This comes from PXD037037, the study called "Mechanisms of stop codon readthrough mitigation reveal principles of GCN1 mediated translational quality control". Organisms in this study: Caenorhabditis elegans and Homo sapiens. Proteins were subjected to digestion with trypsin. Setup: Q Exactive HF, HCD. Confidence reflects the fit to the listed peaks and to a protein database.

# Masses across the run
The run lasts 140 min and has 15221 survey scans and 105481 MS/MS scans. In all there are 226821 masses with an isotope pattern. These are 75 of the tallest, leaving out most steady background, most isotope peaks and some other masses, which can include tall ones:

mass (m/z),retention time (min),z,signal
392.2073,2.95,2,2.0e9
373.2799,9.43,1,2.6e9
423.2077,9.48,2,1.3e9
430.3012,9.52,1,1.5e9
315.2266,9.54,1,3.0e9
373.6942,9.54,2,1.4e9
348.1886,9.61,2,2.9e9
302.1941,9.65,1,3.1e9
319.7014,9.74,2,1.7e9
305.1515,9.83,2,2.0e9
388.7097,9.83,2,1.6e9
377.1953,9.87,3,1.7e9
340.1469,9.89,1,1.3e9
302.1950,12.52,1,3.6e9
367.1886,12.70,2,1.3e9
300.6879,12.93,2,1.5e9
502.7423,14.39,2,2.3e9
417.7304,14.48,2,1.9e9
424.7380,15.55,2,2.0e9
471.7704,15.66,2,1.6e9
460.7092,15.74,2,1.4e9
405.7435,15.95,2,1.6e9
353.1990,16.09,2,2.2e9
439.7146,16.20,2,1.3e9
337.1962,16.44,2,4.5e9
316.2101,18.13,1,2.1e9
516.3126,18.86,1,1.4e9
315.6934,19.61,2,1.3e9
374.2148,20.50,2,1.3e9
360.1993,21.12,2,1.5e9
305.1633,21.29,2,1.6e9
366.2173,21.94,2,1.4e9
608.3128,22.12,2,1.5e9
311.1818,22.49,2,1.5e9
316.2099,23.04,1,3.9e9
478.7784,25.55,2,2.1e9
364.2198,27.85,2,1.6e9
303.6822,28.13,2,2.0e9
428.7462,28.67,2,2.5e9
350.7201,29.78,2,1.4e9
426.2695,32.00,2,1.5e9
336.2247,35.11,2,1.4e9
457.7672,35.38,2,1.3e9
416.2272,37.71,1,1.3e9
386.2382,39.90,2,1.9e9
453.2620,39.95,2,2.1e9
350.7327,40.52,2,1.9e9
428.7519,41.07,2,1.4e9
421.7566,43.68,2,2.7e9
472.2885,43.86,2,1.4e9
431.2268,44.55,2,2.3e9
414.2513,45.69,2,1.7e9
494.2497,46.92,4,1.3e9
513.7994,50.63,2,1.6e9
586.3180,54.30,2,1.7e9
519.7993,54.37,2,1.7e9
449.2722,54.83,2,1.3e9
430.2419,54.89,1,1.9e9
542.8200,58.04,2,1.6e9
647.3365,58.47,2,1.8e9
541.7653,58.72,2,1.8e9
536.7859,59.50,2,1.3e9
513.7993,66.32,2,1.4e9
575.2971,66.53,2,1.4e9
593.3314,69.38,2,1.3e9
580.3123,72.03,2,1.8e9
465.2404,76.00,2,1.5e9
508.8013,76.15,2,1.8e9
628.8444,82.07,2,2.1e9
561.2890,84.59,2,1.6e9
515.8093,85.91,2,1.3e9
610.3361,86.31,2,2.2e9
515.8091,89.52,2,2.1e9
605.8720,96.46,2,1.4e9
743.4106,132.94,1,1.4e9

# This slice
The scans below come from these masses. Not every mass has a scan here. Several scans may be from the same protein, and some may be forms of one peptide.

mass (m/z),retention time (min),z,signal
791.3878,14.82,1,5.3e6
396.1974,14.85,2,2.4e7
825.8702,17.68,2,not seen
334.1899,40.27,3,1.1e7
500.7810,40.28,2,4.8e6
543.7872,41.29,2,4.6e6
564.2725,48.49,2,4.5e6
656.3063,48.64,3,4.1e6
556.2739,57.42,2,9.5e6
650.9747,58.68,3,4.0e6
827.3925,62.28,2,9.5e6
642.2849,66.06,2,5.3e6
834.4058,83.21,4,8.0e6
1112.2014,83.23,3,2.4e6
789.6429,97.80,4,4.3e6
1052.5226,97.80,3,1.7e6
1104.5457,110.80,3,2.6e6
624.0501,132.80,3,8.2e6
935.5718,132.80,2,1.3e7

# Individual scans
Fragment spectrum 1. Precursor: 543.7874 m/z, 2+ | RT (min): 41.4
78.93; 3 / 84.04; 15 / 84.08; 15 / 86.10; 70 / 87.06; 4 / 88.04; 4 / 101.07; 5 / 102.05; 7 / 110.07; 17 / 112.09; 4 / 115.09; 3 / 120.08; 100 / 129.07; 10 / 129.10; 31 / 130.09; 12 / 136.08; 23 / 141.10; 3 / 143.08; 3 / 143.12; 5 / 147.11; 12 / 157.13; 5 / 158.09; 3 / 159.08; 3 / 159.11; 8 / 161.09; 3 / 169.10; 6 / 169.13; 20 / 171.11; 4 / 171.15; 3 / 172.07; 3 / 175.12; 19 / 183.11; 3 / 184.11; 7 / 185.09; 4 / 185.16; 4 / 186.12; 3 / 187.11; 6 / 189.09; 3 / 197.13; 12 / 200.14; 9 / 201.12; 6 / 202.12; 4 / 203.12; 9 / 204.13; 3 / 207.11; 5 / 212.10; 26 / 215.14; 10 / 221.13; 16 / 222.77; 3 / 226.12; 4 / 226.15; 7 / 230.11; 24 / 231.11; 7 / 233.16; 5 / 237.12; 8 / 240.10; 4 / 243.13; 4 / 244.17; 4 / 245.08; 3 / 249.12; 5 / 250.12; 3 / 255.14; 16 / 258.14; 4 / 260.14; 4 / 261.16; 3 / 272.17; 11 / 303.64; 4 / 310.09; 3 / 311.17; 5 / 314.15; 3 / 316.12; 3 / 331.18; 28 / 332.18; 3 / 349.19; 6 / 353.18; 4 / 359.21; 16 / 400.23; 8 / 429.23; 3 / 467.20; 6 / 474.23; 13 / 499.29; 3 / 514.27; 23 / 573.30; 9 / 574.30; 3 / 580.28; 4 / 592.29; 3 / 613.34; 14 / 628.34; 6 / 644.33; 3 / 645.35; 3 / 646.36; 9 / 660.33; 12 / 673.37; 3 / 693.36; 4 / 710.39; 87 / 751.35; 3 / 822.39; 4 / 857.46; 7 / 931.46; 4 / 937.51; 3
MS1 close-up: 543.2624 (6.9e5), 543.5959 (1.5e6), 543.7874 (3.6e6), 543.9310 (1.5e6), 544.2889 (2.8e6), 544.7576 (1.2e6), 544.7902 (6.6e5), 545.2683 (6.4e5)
Marked peaks: 175.12 [y1 +R] | 272.17 [y2 +P] | 400.23 [y4 +GA] | 514.27 [y5 +N] | 613.34 [y6 +V] | 710.39 [y7 +P] | 857.46 [y8 +F] | 429.23 [y8 2+] | 129.07 [b2 +AG] | 230.11 [b3 +T] | 474.23 [b5 +FP] | 573.30 [b6 +V] | 158.09 [y1-NH3] | 255.14 [y2-NH3] | 249.12 [y5-NH3 2+] | 693.36 [y7-NH3] | 212.10 [b3-H2O] | 101.07 [a2] | 202.12 [a3] | 226.12 [GAP internal] | 311.17 [PVN internal] | 87.06 [immonium N] | 112.09 [immonium R-NH3] | 120.08 [immonium F]
Peptide candidates:
1) AGTFPVNGAPR 99%
Protein: Choline/ethanolamine transporter FLVCR1 (FLVCR1, Q9Y5Y0, Homo sapiens)

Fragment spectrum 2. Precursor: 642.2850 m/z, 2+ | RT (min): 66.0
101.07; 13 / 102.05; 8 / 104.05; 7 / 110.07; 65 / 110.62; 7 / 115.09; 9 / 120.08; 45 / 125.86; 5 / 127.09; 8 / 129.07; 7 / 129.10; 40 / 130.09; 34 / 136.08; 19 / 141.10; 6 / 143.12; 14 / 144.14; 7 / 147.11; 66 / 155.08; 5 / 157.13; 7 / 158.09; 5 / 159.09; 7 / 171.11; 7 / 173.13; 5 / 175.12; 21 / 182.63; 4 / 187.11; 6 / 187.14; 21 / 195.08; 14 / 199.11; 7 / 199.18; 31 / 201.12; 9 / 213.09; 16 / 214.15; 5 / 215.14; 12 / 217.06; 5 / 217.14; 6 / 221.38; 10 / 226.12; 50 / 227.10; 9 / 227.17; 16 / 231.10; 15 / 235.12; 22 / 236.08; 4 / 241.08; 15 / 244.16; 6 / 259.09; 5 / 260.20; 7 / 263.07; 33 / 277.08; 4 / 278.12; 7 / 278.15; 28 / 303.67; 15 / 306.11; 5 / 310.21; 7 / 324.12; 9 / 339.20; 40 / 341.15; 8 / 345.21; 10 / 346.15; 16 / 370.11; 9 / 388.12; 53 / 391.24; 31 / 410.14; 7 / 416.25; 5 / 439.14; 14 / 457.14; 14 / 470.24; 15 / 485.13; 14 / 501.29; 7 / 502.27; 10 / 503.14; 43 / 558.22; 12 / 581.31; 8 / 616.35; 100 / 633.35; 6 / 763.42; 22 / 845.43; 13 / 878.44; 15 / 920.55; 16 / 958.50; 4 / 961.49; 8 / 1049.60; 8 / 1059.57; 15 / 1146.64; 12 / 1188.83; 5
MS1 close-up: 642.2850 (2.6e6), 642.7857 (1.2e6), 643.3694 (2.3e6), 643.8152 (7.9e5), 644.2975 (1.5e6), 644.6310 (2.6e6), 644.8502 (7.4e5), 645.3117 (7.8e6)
Marked peaks: 147.11 [y1 +K] | 278.15 [y2 +M] | 391.24 [y3 +L] | 616.35 [y5 +PQ] | 763.42 [y6 +F] | 878.44 [y7 +D] | 259.09 [b2 +EE] | 129.10 [y1-H2O] | 130.09 [y1-NH3] | 501.29 [y4-H2O] | 502.27 [y4-NH3] | 241.08 [b2-H2O] | 388.12 [b3-H2O] | 503.14 [b4-H2O] | 102.05 [a1] | 231.10 [a2] | 339.20 [PQL internal] | 410.14 [M(+15.99)DF internal] | 470.24 [PQLM internal] | 101.07 [immonium Q] | 104.05 [immonium M] | 120.08 [immonium F]
Peptide candidates:
1) EEM(+15.99)DFPQLMK 99%
Protein: Eukaryotic translation initiation factor 3 subunit D (EIF3D, O15371, Homo sapiens)

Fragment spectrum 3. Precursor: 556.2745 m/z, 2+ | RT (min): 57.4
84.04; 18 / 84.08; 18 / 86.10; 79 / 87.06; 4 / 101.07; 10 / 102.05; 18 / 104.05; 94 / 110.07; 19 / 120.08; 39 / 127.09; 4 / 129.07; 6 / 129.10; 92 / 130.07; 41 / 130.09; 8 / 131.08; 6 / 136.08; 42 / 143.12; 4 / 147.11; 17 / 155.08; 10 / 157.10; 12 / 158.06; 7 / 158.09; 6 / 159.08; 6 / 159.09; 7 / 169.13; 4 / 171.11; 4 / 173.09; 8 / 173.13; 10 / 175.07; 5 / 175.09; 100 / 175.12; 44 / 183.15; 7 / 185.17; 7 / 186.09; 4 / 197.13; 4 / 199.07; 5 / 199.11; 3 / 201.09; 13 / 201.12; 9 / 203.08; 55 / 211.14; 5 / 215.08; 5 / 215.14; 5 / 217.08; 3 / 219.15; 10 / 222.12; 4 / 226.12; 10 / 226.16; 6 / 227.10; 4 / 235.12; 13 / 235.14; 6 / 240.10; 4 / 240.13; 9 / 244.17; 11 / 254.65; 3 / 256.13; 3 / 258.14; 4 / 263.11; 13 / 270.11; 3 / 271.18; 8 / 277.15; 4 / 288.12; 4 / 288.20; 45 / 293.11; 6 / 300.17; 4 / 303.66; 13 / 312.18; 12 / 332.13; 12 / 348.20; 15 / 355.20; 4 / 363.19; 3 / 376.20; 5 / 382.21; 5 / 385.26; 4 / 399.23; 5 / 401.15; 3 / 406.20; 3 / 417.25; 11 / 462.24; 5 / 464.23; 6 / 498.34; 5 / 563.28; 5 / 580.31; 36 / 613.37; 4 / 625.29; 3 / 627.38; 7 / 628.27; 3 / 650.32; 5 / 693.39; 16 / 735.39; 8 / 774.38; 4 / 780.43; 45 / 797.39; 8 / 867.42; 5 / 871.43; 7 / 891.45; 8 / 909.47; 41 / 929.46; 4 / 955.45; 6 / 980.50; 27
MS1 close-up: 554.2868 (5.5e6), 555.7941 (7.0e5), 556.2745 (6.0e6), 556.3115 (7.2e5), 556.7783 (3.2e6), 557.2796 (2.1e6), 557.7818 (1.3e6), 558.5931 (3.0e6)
Marked peaks: 175.12 [y1 +R] | 288.20 [y2 +I] | 417.25 [y3 +E] | 580.31 [y4 +Y] | 693.39 [y5 +L] | 780.43 [y6 +S] | 909.47 [y7 +E] | 980.50 [y8 +A] | 203.08 [b2 +MA] | 332.13 [b3 +E] | 158.09 [y1-NH3] | 271.18 [y2-NH3] | 399.23 [y3-H2O] | 563.28 [y4-NH3] | 891.45 [y7-H2O] | 401.15 [b4-H2O] | 175.09 [a2] | 173.09 [AE-CO internal] | 173.13 [SL-CO internal] | 199.07 [ES-H2O internal] | 201.09 [AE internal] | 201.12 [SL internal] | 217.08 [ES internal] | 270.11 [AES-H2O internal] | 277.15 [LY internal] | 288.12 [AES internal] | 293.11 [YE internal] | 406.20 [LYE internal] | 84.04 [immonium E-H2O] | 86.10 [immonium L/I] | 102.05 [immonium E] | 104.05 [immonium M] | 136.08 [immonium Y]
Peptide candidates:
1) MAESLYEIR 99%
Protein: Transmembrane 9 superfamily member 1 (TM9SF1, O15321, Homo sapiens)

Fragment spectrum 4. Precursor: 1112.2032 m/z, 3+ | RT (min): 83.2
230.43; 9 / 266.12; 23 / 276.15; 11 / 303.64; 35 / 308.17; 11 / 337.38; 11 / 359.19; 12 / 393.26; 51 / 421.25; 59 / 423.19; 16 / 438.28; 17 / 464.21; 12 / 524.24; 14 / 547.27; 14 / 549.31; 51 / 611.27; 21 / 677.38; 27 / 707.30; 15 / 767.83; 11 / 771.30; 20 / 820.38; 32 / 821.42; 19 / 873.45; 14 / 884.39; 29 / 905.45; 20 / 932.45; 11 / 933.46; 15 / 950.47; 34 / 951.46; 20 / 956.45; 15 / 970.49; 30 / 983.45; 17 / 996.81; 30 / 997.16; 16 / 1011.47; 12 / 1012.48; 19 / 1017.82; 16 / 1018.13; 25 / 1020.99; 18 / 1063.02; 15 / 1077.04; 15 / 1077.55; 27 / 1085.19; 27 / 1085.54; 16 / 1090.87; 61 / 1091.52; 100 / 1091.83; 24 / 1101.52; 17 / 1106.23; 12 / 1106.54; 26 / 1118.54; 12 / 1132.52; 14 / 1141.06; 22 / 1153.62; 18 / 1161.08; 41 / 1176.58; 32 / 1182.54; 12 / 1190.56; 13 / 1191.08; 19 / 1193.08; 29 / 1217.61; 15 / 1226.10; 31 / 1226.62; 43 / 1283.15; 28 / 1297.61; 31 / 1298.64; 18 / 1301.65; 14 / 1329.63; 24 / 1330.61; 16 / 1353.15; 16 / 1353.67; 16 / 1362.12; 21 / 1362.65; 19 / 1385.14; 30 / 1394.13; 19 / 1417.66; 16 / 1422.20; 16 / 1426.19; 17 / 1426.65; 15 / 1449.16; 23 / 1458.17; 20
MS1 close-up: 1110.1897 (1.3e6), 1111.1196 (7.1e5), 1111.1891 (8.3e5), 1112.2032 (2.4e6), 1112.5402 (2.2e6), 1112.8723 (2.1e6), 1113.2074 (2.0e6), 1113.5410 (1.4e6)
Marked peaks: 276.15 [y2 +EK] | 423.19 [y3 +M(+15.99)] | 524.24 [y4 +T] | 611.27 [y5 +S] | 771.30 [y6 +C(+57.02)] | 884.39 [y7 +L] | 983.45 [y8 +V] | 1182.54 [y10 +QA] | 905.45 [y15 2+] | 1193.08 [y20 2+] | 1329.63 [y23 2+ +GSE] | 421.25 [b4] | 549.31 [b5 +Q] | 677.38 [b6 +Q] | 821.42 [b8 +GS] | 950.47 [b9 +E] | 1297.61 [b12 +PSY] | 956.45 [b17 2+] | 1077.04 [b19 2+ +QL] | 1141.06 [b20 2+ +Q] | 1176.58 [b21 2+ +A] | 1226.10 [b22 2+ +V] | 1362.65 [b24 2+ +LC(+57.02)] | 547.27 [y5-CH4SO] | 707.30 [y6-CH4SO] | 820.38 [y7-CH4SO] | 1118.54 [y10-CH4SO] | 1161.08 [y20-CH4SO 2+] | 1385.14 [y24-NH3 2+] | 1449.16 [y25-NH3 2+] | 359.19 [b7-NH3 2+] | 932.45 [b9-H2O] | 933.46 [b9-NH3] | 1011.47 [b18-H2O 2+] | 1217.61 [b22-NH3 2+] | 1353.67 [b24-H2O 2+] | 393.26 [a4] | 1090.87 [prec-CH4SO 3+] | 1106.54 [prec-NH3 3+] | 308.17 [GLH internal] | 1077.55 [b19 2+ isotope]
Peptide candidates:
1) LGLHQQGSEPSYLDRTEQLQAVLC(+57.02)STM(+15.99)EK 99%
Protein: WD repeat-containing protein 18 (WDR18, Q9BV38, Homo sapiens)

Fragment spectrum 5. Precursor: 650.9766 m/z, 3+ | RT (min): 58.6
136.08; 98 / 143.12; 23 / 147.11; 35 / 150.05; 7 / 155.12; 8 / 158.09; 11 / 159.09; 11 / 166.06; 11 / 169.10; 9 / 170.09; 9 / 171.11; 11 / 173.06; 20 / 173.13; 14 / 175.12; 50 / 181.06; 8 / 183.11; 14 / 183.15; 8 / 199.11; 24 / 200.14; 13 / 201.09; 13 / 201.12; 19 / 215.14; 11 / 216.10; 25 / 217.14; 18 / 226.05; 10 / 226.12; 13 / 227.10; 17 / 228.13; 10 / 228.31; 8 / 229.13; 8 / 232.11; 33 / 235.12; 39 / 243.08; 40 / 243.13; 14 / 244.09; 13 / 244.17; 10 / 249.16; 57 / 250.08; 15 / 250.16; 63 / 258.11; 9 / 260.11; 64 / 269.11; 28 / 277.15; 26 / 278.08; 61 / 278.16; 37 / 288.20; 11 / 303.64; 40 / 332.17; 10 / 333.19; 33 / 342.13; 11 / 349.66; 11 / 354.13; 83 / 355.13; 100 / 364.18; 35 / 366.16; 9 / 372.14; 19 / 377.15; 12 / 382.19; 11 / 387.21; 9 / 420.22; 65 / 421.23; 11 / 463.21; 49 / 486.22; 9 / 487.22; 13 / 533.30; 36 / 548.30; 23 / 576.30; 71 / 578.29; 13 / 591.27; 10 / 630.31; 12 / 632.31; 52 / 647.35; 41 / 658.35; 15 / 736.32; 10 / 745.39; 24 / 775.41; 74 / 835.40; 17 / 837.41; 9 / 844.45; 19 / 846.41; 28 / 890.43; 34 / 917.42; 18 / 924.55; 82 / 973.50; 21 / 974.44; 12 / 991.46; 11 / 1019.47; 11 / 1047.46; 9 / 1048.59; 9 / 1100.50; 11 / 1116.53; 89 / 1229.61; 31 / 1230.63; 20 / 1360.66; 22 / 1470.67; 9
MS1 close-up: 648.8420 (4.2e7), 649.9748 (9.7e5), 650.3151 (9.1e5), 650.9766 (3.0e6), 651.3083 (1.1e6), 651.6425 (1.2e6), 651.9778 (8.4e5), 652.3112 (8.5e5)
Marked peaks: 175.12 [y1 +R] | 333.19 [y3 +SA] | 420.22 [y4 +S] | 533.30 [y5 +L] | 647.35 [y6 +N] | 775.41 [y8 +GA] | 890.43 [y9 +D] | 1019.47 [y10 +E] | 1116.53 [y11 +P] | 1229.61 [y12 +L] | 1360.66 [y13 +M] | 846.41 [y16 2+ +PPH] | 260.11 [b2 +VC(+57.02)] | 591.27 [b5 +PPH] | 835.40 [b7 +ML] | 158.09 [y1-NH3] | 229.13 [y2-NH3] | 630.31 [y6-NH3] | 837.41 [y16-H2O 2+] | 917.42 [y17-H2O 2+] | 232.11 [a2] | 244.09 [DGA internal] | 332.17 [PPH internal] | 342.13 [PED internal] | 366.16 [PHM internal] | 382.19 [HML internal] | 463.21 [PPHM internal] | 576.30 [PPHML internal]
Peptide candidates:
1) VC(+57.02)PPHMLPEDGANLSSAR 99%
Protein: Mitochondrial fission factor (MFF, Q9GZY8, Homo sapiens)

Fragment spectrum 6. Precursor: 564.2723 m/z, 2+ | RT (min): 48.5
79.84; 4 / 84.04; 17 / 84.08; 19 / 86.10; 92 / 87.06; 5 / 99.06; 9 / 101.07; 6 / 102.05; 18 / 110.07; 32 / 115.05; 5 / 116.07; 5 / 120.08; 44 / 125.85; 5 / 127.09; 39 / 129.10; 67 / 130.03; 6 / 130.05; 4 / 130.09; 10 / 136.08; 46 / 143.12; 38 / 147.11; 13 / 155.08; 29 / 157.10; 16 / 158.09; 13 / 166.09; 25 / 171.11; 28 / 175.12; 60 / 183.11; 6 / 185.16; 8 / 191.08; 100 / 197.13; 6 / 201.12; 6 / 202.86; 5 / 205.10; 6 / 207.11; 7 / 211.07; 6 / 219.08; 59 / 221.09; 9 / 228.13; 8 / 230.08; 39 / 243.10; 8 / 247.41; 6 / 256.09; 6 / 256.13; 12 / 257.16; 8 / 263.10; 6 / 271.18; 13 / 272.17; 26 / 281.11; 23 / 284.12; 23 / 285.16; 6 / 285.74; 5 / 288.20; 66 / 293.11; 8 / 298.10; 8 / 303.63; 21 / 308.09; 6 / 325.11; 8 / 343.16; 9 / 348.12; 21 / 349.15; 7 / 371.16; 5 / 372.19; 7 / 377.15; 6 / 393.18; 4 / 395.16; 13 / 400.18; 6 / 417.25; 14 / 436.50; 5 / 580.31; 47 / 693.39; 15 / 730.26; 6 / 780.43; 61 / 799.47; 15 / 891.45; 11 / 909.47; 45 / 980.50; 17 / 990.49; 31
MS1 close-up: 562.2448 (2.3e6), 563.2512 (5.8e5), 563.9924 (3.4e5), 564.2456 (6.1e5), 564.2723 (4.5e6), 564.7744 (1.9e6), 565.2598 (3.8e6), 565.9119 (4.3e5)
Relative to scan 3, this peptide measures about 16.00 Da heavier. Recurring here: that scan's y1, y2, y3, y4, y5, y6, y7 and y8. Shifted by that mass: scan 3's b2 to 219.08, b3 to 348.12.
Marked peaks: 175.12 [y1 +R] | 288.20 [y2 +I] | 417.25 [y3 +E] | 580.31 [y4 +Y] | 693.39 [y5 +L] | 780.43 [y6 +S] | 909.47 [y7 +E] | 980.50 [y8 +A] | 219.08 [b2 +M(+15.99)A] | 348.12 [b3 +E] | 158.09 [y1-NH3] | 271.18 [y2-NH3] | 891.45 [y7-H2O] | 155.08 [b2-CH4SO] | 284.12 [b3-CH4SO] | 371.16 [b4-CH4SO] | 191.08 [a2] | 183.11 [SL-H2O internal] | 201.12 [SL internal] | 293.11 [YE internal] | 84.04 [immonium E-H2O] | 86.10 [immonium L/I] | 102.05 [immonium E] | 136.08 [immonium Y]
Peptide candidates:
1) M(+15.99)AESLYEIR 99%
Protein: Transmembrane 9 superfamily member 1 (TM9SF1, O15321, Homo sapiens)

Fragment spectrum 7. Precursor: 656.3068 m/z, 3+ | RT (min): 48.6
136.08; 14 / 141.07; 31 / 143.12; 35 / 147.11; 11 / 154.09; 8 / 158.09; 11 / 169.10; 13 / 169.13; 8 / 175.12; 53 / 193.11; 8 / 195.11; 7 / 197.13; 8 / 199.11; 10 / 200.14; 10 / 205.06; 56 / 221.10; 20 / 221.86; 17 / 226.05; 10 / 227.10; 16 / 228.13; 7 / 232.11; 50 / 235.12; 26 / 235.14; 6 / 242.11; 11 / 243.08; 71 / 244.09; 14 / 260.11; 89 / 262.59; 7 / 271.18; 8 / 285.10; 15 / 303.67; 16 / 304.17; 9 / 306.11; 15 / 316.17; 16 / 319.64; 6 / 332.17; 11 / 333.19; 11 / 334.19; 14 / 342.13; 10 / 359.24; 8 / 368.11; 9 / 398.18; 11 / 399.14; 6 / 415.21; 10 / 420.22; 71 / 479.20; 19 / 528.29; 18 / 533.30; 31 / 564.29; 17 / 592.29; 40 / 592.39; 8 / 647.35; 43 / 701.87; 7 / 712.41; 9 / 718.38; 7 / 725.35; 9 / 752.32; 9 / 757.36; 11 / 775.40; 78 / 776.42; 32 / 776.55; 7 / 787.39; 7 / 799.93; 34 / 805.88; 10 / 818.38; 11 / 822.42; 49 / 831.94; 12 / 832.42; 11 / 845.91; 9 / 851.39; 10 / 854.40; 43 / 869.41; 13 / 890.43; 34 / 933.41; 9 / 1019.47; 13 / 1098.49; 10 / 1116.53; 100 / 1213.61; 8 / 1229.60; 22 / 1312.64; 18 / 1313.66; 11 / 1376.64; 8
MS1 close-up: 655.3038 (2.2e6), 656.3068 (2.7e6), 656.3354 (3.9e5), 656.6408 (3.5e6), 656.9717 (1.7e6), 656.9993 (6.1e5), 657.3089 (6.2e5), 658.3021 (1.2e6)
Relative to scan 5, this peptide measures about 15.99 Da heavier. The peaks in common include that scan's y4, y5, y6, y8, y9, y10, y11 and y12. Moved by the same mass, divided by the ion's charge: that scan's b7 to 851.39, y13 to 1376.64, y16 2+ to 854.40.
Marked peaks: 175.12 [y1 +R] | 333.19 [y3 +SA] | 420.22 [y4 +S] | 533.30 [y5 +L] | 647.35 [y6 +N] | 718.38 [y7 +A] | 775.40 [y8 +G] | 890.43 [y9 +D] | 1019.47 [y10 +E] | 1116.53 [y11 +P] | 1229.60 [y12 +L] | 1376.64 [y13 +M(+15.99)] | 757.36 [y14 2+ +H] | 805.88 [y15 2+ +P] | 854.40 [y16 2+ +P] | 260.11 [b2 +VC(+57.02)] | 851.39 [b7] | 158.09 [y1-NH3] | 1312.64 [y13-CH4SO] | 725.35 [y14-CH4SO 2+] | 787.39 [b7-CH4SO] | 232.11 [a2] | 195.11 [PP internal] | 199.11 [PE-CO internal] | 200.14 [NL-CO internal] | 227.10 [PE internal] | 228.13 [NL internal] | 235.12 [PH internal] | 244.09 [DGA internal] | 285.10 [HM(+15.99) internal] | 332.17 [PPH internal] | 342.13 [PED internal] | 398.18 [HM(+15.99)L internal] | 479.20 [PPHM(+15.99) internal] | 592.29 [PPHM(+15.99)L internal]
Peptide candidates:
1) VC(+57.02)PPHM(+15.99)LPEDGANLSSAR 99%
Protein: Mitochondrial fission factor (MFF, Q9GZY8, Homo sapiens)

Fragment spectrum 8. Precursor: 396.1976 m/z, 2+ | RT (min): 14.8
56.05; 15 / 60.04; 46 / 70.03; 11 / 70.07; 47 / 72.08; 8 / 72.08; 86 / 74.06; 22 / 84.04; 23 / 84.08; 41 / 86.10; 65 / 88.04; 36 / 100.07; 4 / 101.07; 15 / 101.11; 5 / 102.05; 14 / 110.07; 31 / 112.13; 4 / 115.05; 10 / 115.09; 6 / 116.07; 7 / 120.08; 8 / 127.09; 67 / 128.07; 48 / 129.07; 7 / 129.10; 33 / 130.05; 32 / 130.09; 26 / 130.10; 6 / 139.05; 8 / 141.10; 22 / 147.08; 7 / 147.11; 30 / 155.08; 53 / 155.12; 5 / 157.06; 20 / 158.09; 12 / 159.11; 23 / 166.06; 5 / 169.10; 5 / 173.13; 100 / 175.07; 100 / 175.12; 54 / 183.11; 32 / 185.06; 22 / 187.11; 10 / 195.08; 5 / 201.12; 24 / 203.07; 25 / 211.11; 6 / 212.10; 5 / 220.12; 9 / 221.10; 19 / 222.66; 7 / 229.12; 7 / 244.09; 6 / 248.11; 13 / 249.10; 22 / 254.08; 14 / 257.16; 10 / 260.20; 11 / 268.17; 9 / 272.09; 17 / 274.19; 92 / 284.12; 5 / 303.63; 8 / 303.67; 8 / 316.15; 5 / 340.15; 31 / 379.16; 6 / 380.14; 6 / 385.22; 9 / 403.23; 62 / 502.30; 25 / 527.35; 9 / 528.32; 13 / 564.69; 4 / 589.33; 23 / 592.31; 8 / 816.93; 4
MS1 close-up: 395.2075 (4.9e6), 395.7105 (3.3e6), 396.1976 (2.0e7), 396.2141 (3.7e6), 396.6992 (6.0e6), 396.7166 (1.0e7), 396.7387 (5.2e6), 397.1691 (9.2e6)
Marked peaks: 175.12 [y1 +R] | 274.19 [y2 +V] | 403.23 [y3 +E] | 502.30 [y4 +V] | 589.33 [y5 +S] | 203.07 [b2 +DS] | 158.09 [y1-NH3] | 257.16 [y2-NH3] | 385.22 [y3-H2O] | 185.06 [b2-H2O] | 272.09 [b3-H2O] | 88.04 [a1] | 175.07 [a2] | 316.15 [SVE internal] | 60.04 [immonium S] | 72.08 [immonium V] | 84.04 [immonium E-H2O] | 102.05 [immonium E]
Peptide candidates:
1) DSSVEVR 85%
2) another sequence or form 15%
Protein: Eukaryotic translation initiation factor 3 subunit D (EIF3D, O15371, Homo sapiens)

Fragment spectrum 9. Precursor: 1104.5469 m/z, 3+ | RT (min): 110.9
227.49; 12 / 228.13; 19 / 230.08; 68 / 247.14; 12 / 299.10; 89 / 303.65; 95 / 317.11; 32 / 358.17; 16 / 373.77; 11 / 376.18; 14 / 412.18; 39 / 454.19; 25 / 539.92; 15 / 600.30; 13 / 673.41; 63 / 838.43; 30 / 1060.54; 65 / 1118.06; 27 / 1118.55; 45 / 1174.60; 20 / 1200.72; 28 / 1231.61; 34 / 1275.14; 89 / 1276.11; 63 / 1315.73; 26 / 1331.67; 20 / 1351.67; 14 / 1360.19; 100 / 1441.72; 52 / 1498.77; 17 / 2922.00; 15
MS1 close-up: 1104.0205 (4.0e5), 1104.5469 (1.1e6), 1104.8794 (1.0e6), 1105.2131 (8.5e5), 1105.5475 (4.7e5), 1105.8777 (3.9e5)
Marked peaks: 673.41 [y6] | 1200.72 [y11] | 1315.73 [y12 +D] | 838.43 [y16 2+] | 1060.54 [y20 2+] | 1118.06 [y21 2+ +D] | 1174.60 [y22 2+ +I] | 1231.61 [y23 2+ +N] | 1275.14 [y24 2+ +S] | 1331.67 [y25 2+ +I] | 1360.19 [y26 2+ +G] | 1441.72 [y27 2+ +Y] | 230.08 [b2 +ND] | 317.11 [b3 +S] | 1351.67 [y26-NH3 2+] | 299.10 [b3-H2O] | 412.18 [b4-H2O] | 228.13 [NI internal]
Peptide candidates:
1) NDSLYGISNIDTTIEGTSDDLTVVDAASLRR 90%
Protein: a variant or close relative of Mitochondrial fission factor (MFF, Q9GZY8, Homo sapiens)

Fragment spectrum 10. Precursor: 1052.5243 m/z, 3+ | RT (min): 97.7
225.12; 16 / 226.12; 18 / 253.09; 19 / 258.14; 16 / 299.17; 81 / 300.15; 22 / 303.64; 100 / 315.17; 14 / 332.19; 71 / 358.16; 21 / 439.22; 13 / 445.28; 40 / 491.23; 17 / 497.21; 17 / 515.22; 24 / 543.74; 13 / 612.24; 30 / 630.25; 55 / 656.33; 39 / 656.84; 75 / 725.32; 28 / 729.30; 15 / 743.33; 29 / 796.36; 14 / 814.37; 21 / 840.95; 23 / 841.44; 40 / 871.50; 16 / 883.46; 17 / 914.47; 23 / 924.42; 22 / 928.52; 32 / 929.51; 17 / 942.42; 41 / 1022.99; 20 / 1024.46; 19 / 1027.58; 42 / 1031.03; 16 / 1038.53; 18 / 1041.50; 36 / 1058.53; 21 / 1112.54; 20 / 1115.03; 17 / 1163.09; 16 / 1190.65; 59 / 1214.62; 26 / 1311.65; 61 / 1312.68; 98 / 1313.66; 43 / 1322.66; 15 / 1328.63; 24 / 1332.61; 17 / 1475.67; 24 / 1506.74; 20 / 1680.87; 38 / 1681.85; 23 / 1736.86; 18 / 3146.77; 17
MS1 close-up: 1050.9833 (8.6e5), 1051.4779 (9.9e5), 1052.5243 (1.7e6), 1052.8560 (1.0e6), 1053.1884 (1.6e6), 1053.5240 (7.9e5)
Marked peaks: 332.19 [y3 +GQK] | 445.28 [y4 +I] | 871.50 [y9] | 928.52 [y10 +G] | 1027.58 [y11 +V] | 1190.65 [y12 +Y] | 1680.87 [y17] | 840.95 [y17 2+] | 914.47 [y18 2+ +F] | 515.22 [b4] | 630.25 [b5 +D] | 743.33 [b6 +I] | 814.37 [b7 +A] | 942.42 [b8 +Q] | 1041.50 [b9 +V] | 1112.54 [b10 +A] | 1328.63 [b12 +SE] | 1475.67 [b13 +F] | 258.14 [y2-NH3] | 315.17 [y3-NH3] | 1163.09 [y23-NH3 2+] | 1312.68 [y26-NH3 2+] | 497.21 [b4-H2O] | 612.24 [b5-H2O] | 725.32 [b6-H2O] | 796.36 [b7-H2O] | 924.42 [b8-H2O] | 1024.46 [b9-NH3] | 226.12 [PGA internal] | 253.09 [HD internal] | 299.17 [AQV internal] | 300.15 [DIA internal] | 491.23 [PGAQH internal] | 841.44 [y17 2+ isotope]
Peptide candidates:
1) ETFHDIAQVASEFPGAQHYVGGNAALIGQK 99%
Protein: ADP-dependent glucokinase (ADPGK, Q9BRR6, Homo sapiens)

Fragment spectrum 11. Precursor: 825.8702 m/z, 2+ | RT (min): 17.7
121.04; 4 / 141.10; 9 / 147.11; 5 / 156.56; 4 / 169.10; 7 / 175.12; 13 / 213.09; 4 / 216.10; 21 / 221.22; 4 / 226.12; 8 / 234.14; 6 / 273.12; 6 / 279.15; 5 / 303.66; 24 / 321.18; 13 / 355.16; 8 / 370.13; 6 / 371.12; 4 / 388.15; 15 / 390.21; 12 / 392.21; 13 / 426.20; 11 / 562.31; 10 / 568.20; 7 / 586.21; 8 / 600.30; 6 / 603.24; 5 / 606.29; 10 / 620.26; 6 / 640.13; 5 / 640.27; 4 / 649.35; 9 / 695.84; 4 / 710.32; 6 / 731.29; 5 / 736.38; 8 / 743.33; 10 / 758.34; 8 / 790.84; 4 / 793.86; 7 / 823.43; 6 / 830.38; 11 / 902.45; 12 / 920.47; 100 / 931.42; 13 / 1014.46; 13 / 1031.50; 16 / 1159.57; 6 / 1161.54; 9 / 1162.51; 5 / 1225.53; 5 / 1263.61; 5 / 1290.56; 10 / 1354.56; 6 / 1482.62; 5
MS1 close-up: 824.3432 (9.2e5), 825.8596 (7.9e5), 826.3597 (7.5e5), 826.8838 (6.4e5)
Marked peaks: 175.12 [y1 +R] | 390.21 [y4 +AGS] | 606.29 [y6 +SE] | 743.33 [y7 +H] | 830.38 [y8 +S] | 931.42 [y9 +T] | 1225.53 [y11 +FM(+15.99)] | 1354.56 [y12 +E] | 1482.62 [y13 +Q] | 169.10 [b2 +AP] | 426.20 [b4 +QE] | 1014.46 [y10-CH4SO] | 279.15 [b3-H2O] | 141.10 [a2] | 793.86 [prec-CH4SO 2+] | 216.10 [AGS internal]
Peptide candidates:
1) APQEFM(+15.99)TSHSEAGSR 90%
Protein: ADP-dependent glucokinase (ADPGK, Q9BRR6, Homo sapiens)

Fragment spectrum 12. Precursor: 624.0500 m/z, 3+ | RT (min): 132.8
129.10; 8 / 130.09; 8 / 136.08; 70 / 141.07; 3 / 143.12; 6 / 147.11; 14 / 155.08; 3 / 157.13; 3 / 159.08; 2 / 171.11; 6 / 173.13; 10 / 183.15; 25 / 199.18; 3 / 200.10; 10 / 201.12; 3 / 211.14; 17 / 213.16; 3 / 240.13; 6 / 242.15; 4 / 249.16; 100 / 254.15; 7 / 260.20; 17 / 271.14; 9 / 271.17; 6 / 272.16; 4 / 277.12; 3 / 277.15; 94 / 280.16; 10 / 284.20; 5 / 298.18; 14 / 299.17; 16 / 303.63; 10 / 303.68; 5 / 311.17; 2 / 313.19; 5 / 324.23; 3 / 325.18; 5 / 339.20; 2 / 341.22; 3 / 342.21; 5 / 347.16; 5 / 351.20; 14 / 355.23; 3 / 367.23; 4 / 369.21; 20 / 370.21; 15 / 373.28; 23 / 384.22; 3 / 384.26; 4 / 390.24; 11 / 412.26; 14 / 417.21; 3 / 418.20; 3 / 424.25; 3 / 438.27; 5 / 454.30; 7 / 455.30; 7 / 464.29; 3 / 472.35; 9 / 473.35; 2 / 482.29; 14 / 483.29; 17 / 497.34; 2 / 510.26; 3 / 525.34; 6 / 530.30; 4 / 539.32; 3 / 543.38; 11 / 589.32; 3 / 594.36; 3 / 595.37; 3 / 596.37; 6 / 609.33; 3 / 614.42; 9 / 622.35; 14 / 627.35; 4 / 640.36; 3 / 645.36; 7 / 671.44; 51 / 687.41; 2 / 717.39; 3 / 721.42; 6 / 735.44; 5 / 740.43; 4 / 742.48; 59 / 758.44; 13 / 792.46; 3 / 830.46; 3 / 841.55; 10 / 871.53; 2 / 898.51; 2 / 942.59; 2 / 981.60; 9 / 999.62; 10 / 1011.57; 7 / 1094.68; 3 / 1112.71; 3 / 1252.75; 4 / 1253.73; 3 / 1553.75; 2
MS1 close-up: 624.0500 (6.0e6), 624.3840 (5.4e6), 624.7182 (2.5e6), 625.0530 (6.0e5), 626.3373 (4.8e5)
Marked peaks: 147.11 [y1 +K] | 260.20 [y2 +L] | 373.28 [y3 +L] | 472.35 [y4 +V] | 543.38 [y5 +A] | 614.42 [y6 +A] | 671.44 [y7 +G] | 742.48 [y8 +A] | 841.55 [y9 +V] | 942.59 [y10 +T] | 999.62 [y11 +G] | 1112.71 [y12 +L] | 277.15 [b2 +YL] | 390.24 [b3 +L] | 687.41 [b6 +PLS] | 758.44 [b7 +A] | 871.53 [b8 +L] | 129.10 [y1-H2O] | 130.09 [y1-NH3] | 981.60 [y11-H2O] | 1094.68 [y12-H2O] | 1252.75 [y14-H2O] | 1253.73 [y14-NH3] | 740.43 [b7-H2O] | 1011.57 [b10-H2O] | 249.16 [a2] | 141.07 [SA-H2O internal] | 143.12 [LG-CO internal] | 159.08 [SA internal] | 171.11 [LG internal] | 173.13 [LS-CO internal] | 183.15 [LP-CO internal] | 200.10 [AGA internal] | 201.12 [LS internal] | 211.14 [LP internal] | 213.16 [VL internal] | 242.15 [ALG internal] | 254.15 [LSA-H2O internal] | 271.14 [AGAA internal] | 272.16 [LSA internal] | 280.16 [PLS-H2O internal] | 284.20 [AVL internal] | 298.18 [PLS internal] | 299.17 [VAGA internal] | 324.23 [LLP internal] | 355.23 [AAVL internal] | 369.21 [PLSA internal] | 482.29 [PLSAL internal] | 539.32 [PLSALG internal] | 136.08 [immonium Y]
Peptide candidates:
1) YLLPLSALGTVAGAAVLLK 99%
Protein: Retinol dehydrogenase 13 (RDH13, Q8NBN7, Homo sapiens)

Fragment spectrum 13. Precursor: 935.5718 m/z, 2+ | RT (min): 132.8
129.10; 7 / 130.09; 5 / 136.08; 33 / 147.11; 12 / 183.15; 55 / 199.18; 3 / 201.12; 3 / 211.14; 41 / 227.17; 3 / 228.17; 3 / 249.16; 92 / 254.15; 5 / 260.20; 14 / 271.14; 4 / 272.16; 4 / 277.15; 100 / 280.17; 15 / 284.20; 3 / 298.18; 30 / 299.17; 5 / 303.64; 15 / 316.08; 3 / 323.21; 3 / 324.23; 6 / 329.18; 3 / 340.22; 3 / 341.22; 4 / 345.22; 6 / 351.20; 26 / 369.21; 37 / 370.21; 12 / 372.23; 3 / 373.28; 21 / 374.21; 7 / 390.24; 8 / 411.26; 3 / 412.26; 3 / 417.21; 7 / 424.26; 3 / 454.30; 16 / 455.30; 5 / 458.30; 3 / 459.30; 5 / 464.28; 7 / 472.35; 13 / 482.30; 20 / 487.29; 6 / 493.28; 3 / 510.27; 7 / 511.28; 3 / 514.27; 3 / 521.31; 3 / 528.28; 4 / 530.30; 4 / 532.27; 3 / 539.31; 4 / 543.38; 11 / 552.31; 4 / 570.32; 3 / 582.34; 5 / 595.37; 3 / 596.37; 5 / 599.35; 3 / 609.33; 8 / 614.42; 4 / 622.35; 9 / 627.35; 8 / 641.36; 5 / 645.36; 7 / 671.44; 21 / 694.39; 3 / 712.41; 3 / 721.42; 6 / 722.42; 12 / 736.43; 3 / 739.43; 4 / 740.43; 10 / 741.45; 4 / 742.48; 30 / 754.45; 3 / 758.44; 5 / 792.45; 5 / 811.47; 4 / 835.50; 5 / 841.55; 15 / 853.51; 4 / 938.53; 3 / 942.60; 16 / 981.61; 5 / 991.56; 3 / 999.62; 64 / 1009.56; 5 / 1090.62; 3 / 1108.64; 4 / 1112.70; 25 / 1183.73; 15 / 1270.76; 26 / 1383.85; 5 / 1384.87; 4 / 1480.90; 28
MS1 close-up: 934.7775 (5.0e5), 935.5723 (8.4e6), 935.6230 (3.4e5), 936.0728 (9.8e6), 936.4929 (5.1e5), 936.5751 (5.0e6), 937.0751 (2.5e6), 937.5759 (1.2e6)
Same neutral mass as scan 12, at another charge and at about the same time. Recurring here: scan 12's y5, y6, y7, y8, y9, y10, y11 and y12.
Marked peaks: 147.11 [y1 +K] | 260.20 [y2 +L] | 373.28 [y3 +L] | 472.35 [y4 +V] | 543.38 [y5 +A] | 614.42 [y6 +A] | 671.44 [y7 +G] | 742.48 [y8 +A] | 841.55 [y9 +V] | 942.60 [y10 +T] | 999.62 [y11 +G] | 1112.70 [y12 +L] | 1183.73 [y13 +A] | 1270.76 [y14 +S] | 1383.85 [y15 +L] | 1480.90 [y16 +P] | 277.15 [b2 +YL] | 390.24 [b3 +L] | 487.29 [b4 +P] | 758.44 [b7 +LSA] | 129.10 [y1-H2O] | 130.09 [y1-NH3] | 981.61 [y11-H2O] | 372.23 [b3-H2O] | 740.43 [b7-H2O] | 853.51 [b8-H2O] | 249.16 [a2] | 459.30 [a4] | 183.15 [LP-CO internal] | 199.18 [LL-CO internal] | 201.12 [LS internal] | 211.14 [LP internal] | 227.17 [LL internal] | 254.15 [LSA-H2O internal] | 271.14 [AGAA internal] | 272.16 [LSA internal] | 280.17 [PLS-H2O internal] | 284.20 [AVL internal] | 298.18 [PLS internal] | 324.23 [LLP internal] | 329.18 [SALG internal] | 369.21 [PLSA internal] | 411.26 [LPLS internal] | 482.30 [PLSAL internal] | 539.31 [PLSALG internal] | 136.08 [immonium Y]
Peptide candidates:
1) YLLPLSALGTVAGAAVLLK 99%
Protein: Retinol dehydrogenase 13 (RDH13, Q8NBN7, Homo sapiens)

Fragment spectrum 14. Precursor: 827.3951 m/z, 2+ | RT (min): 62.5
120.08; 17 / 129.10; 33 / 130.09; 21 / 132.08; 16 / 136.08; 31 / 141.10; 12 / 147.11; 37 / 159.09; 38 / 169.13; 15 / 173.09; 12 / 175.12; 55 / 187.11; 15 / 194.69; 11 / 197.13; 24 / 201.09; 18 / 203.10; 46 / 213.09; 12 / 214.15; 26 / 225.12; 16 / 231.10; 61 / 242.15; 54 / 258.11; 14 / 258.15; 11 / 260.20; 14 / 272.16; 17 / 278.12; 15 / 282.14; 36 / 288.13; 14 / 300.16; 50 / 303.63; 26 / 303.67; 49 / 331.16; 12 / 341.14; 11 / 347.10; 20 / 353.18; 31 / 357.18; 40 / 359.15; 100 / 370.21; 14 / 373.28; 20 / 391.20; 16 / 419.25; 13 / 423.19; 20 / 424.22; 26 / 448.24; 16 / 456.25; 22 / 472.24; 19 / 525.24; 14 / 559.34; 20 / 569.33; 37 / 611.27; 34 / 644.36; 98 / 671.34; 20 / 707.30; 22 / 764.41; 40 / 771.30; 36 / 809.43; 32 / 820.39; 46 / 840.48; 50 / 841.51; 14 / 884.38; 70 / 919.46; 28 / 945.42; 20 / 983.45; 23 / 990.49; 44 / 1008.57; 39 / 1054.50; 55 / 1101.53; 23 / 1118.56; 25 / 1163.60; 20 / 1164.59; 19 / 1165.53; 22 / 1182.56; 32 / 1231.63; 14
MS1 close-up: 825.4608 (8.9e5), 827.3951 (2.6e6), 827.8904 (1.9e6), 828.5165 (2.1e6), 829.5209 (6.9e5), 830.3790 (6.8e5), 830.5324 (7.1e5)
Against scan 4, this peptide measures about 1680.81 Da lighter. Shared peaks include that scan's y3, y5, y6, y7, y8 and y10.
Marked peaks: 147.11 [y1 +K] | 423.19 [y3 +M(+15.99)E] | 611.27 [y5 +ST] | 771.30 [y6 +C(+57.02)] | 884.38 [y7 +L] | 983.45 [y8 +V] | 1054.50 [y9 +A] | 1182.56 [y10 +Q] | 231.10 [b2 +TE] | 359.15 [b3 +Q] | 472.24 [b4 +L] | 671.34 [b6 +QA] | 129.10 [y1-H2O] | 130.09 [y1-NH3] | 258.15 [y2-H2O] | 707.30 [y6-CH4SO] | 820.39 [y7-CH4SO] | 919.46 [y8-CH4SO] | 990.49 [y9-CH4SO] | 1165.53 [y10-NH3] | 1231.63 [y11-CH4SO] | 213.09 [b2-H2O] | 341.14 [b3-H2O] | 203.10 [a2] | 331.16 [a3] | 370.21 [QLQ internal]
Peptide candidates:
1) TEQLQAVLC(+57.02)STM(+15.99)EK 99%
Protein: WD repeat-containing protein 18 (WDR18, Q9BV38, Homo sapiens)

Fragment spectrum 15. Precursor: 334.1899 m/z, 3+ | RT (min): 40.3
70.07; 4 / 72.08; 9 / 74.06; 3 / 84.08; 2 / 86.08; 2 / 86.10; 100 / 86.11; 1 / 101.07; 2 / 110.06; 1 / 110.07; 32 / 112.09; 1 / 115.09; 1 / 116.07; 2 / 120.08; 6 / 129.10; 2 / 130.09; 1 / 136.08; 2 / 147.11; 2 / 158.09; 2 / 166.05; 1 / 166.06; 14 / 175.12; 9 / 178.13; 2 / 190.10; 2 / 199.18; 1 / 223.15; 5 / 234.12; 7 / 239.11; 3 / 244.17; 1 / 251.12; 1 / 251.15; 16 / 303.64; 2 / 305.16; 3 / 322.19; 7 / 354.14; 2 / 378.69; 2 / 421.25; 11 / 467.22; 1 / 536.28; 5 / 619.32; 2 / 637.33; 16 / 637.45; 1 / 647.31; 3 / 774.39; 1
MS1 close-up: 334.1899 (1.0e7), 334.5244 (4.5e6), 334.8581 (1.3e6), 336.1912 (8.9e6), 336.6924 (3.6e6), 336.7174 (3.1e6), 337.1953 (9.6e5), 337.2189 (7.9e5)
Marked peaks: 175.12 [y1 +R] | 322.19 [y2 +F] | 421.25 [y3 +V] | 536.28 [y4 +D] | 637.33 [y5 +T] | 774.39 [y6 +H] | 158.09 [y1-NH3] | 305.16 [y2-NH3] | 619.32 [y5-H2O] | 378.69 [y6-H2O 2+] | 199.18 [a2] | 223.15 [IH-CO internal] | 239.11 [HT internal] | 251.15 [IH internal] | 354.14 [HTD internal] | 467.22 [IHTD internal] | 72.08 [immonium V] | 74.06 [immonium T] | 86.10 [immonium L/I] | 110.07 [immonium H] | 112.09 [immonium R-NH3] | 120.08 [immonium F]
Peptide candidates:
1) IIHTDVFR 99%
Protein: Transmembrane 9 superfamily member 1 (TM9SF1, O15321, Homo sapiens)

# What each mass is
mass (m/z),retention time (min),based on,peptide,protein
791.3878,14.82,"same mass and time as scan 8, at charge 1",DSSVEVR,EIF3D
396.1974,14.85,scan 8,DSSVEVR,EIF3D
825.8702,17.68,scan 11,APQEFM(+15.99)TSHSEAGSR,ADPGK
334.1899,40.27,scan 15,IIHTDVFR,TM9SF1
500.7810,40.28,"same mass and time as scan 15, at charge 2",IIHTDVFR,TM9SF1
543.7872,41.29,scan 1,AGTFPVNGAPR,FLVCR1
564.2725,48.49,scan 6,M(+15.99)AESLYEIR,TM9SF1
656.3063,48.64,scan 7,VC(+57.02)PPHM(+15.99)LPEDGANLSSAR,MFF
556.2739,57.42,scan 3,MAESLYEIR,TM9SF1
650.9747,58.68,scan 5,VC(+57.02)PPHMLPEDGANLSSAR,MFF
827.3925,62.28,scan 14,TEQLQAVLC(+57.02)STM(+15.99)EK,WDR18
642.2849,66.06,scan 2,EEM(+15.99)DFPQLMK,EIF3D
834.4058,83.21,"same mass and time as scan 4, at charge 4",LGLHQQGSEPSYLDRTEQLQAVLC(+57.02)STM(+15.99)EK,WDR18
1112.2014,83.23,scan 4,LGLHQQGSEPSYLDRTEQLQAVLC(+57.02)STM(+15.99)EK,WDR18
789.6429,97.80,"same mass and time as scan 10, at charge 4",ETFHDIAQVASEFPGAQHYVGGNAALIGQK,ADPGK
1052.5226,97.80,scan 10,ETFHDIAQVASEFPGAQHYVGGNAALIGQK,ADPGK
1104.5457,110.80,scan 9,NDSLYGISNIDTTIEGTSDDLTVVDAASLRR,a variant or close relative of MFF
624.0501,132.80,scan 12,YLLPLSALGTVAGAAVLLK,RDH13
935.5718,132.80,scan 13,YLLPLSALGTVAGAAVLLK,RDH13

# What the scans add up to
- Scans 2 and 8: 2 peptides of Eukaryotic translation initiation factor 3 subunit D (EIF3D, O15371, Homo sapiens). These scans cover residues 159-165 and 172-181 of its 548 residues.
- Scans 3, 6 and 15: 2 peptides of Transmembrane 9 superfamily member 1 (TM9SF1, O15321, Homo sapiens). These scans cover residues 88-96 and 292-299 of its 606 residues.
- Scans 4 and 14: 2 peptides of WD repeat-containing protein 18 (WDR18, Q9BV38, Homo sapiens). These scans cover residues 361-389 of its 432 residues.
- Scans 5, 7 and 9: 2 peptides of Mitochondrial fission factor (MFF, Q9GZY8, Homo sapiens) or of its close relatives.
- Scans 10 and 11: 2 peptides of ADP-dependent glucokinase (ADPGK, Q9BRR6, Homo sapiens). These scans cover residues 137-166 and 429-443 of its 497 residues.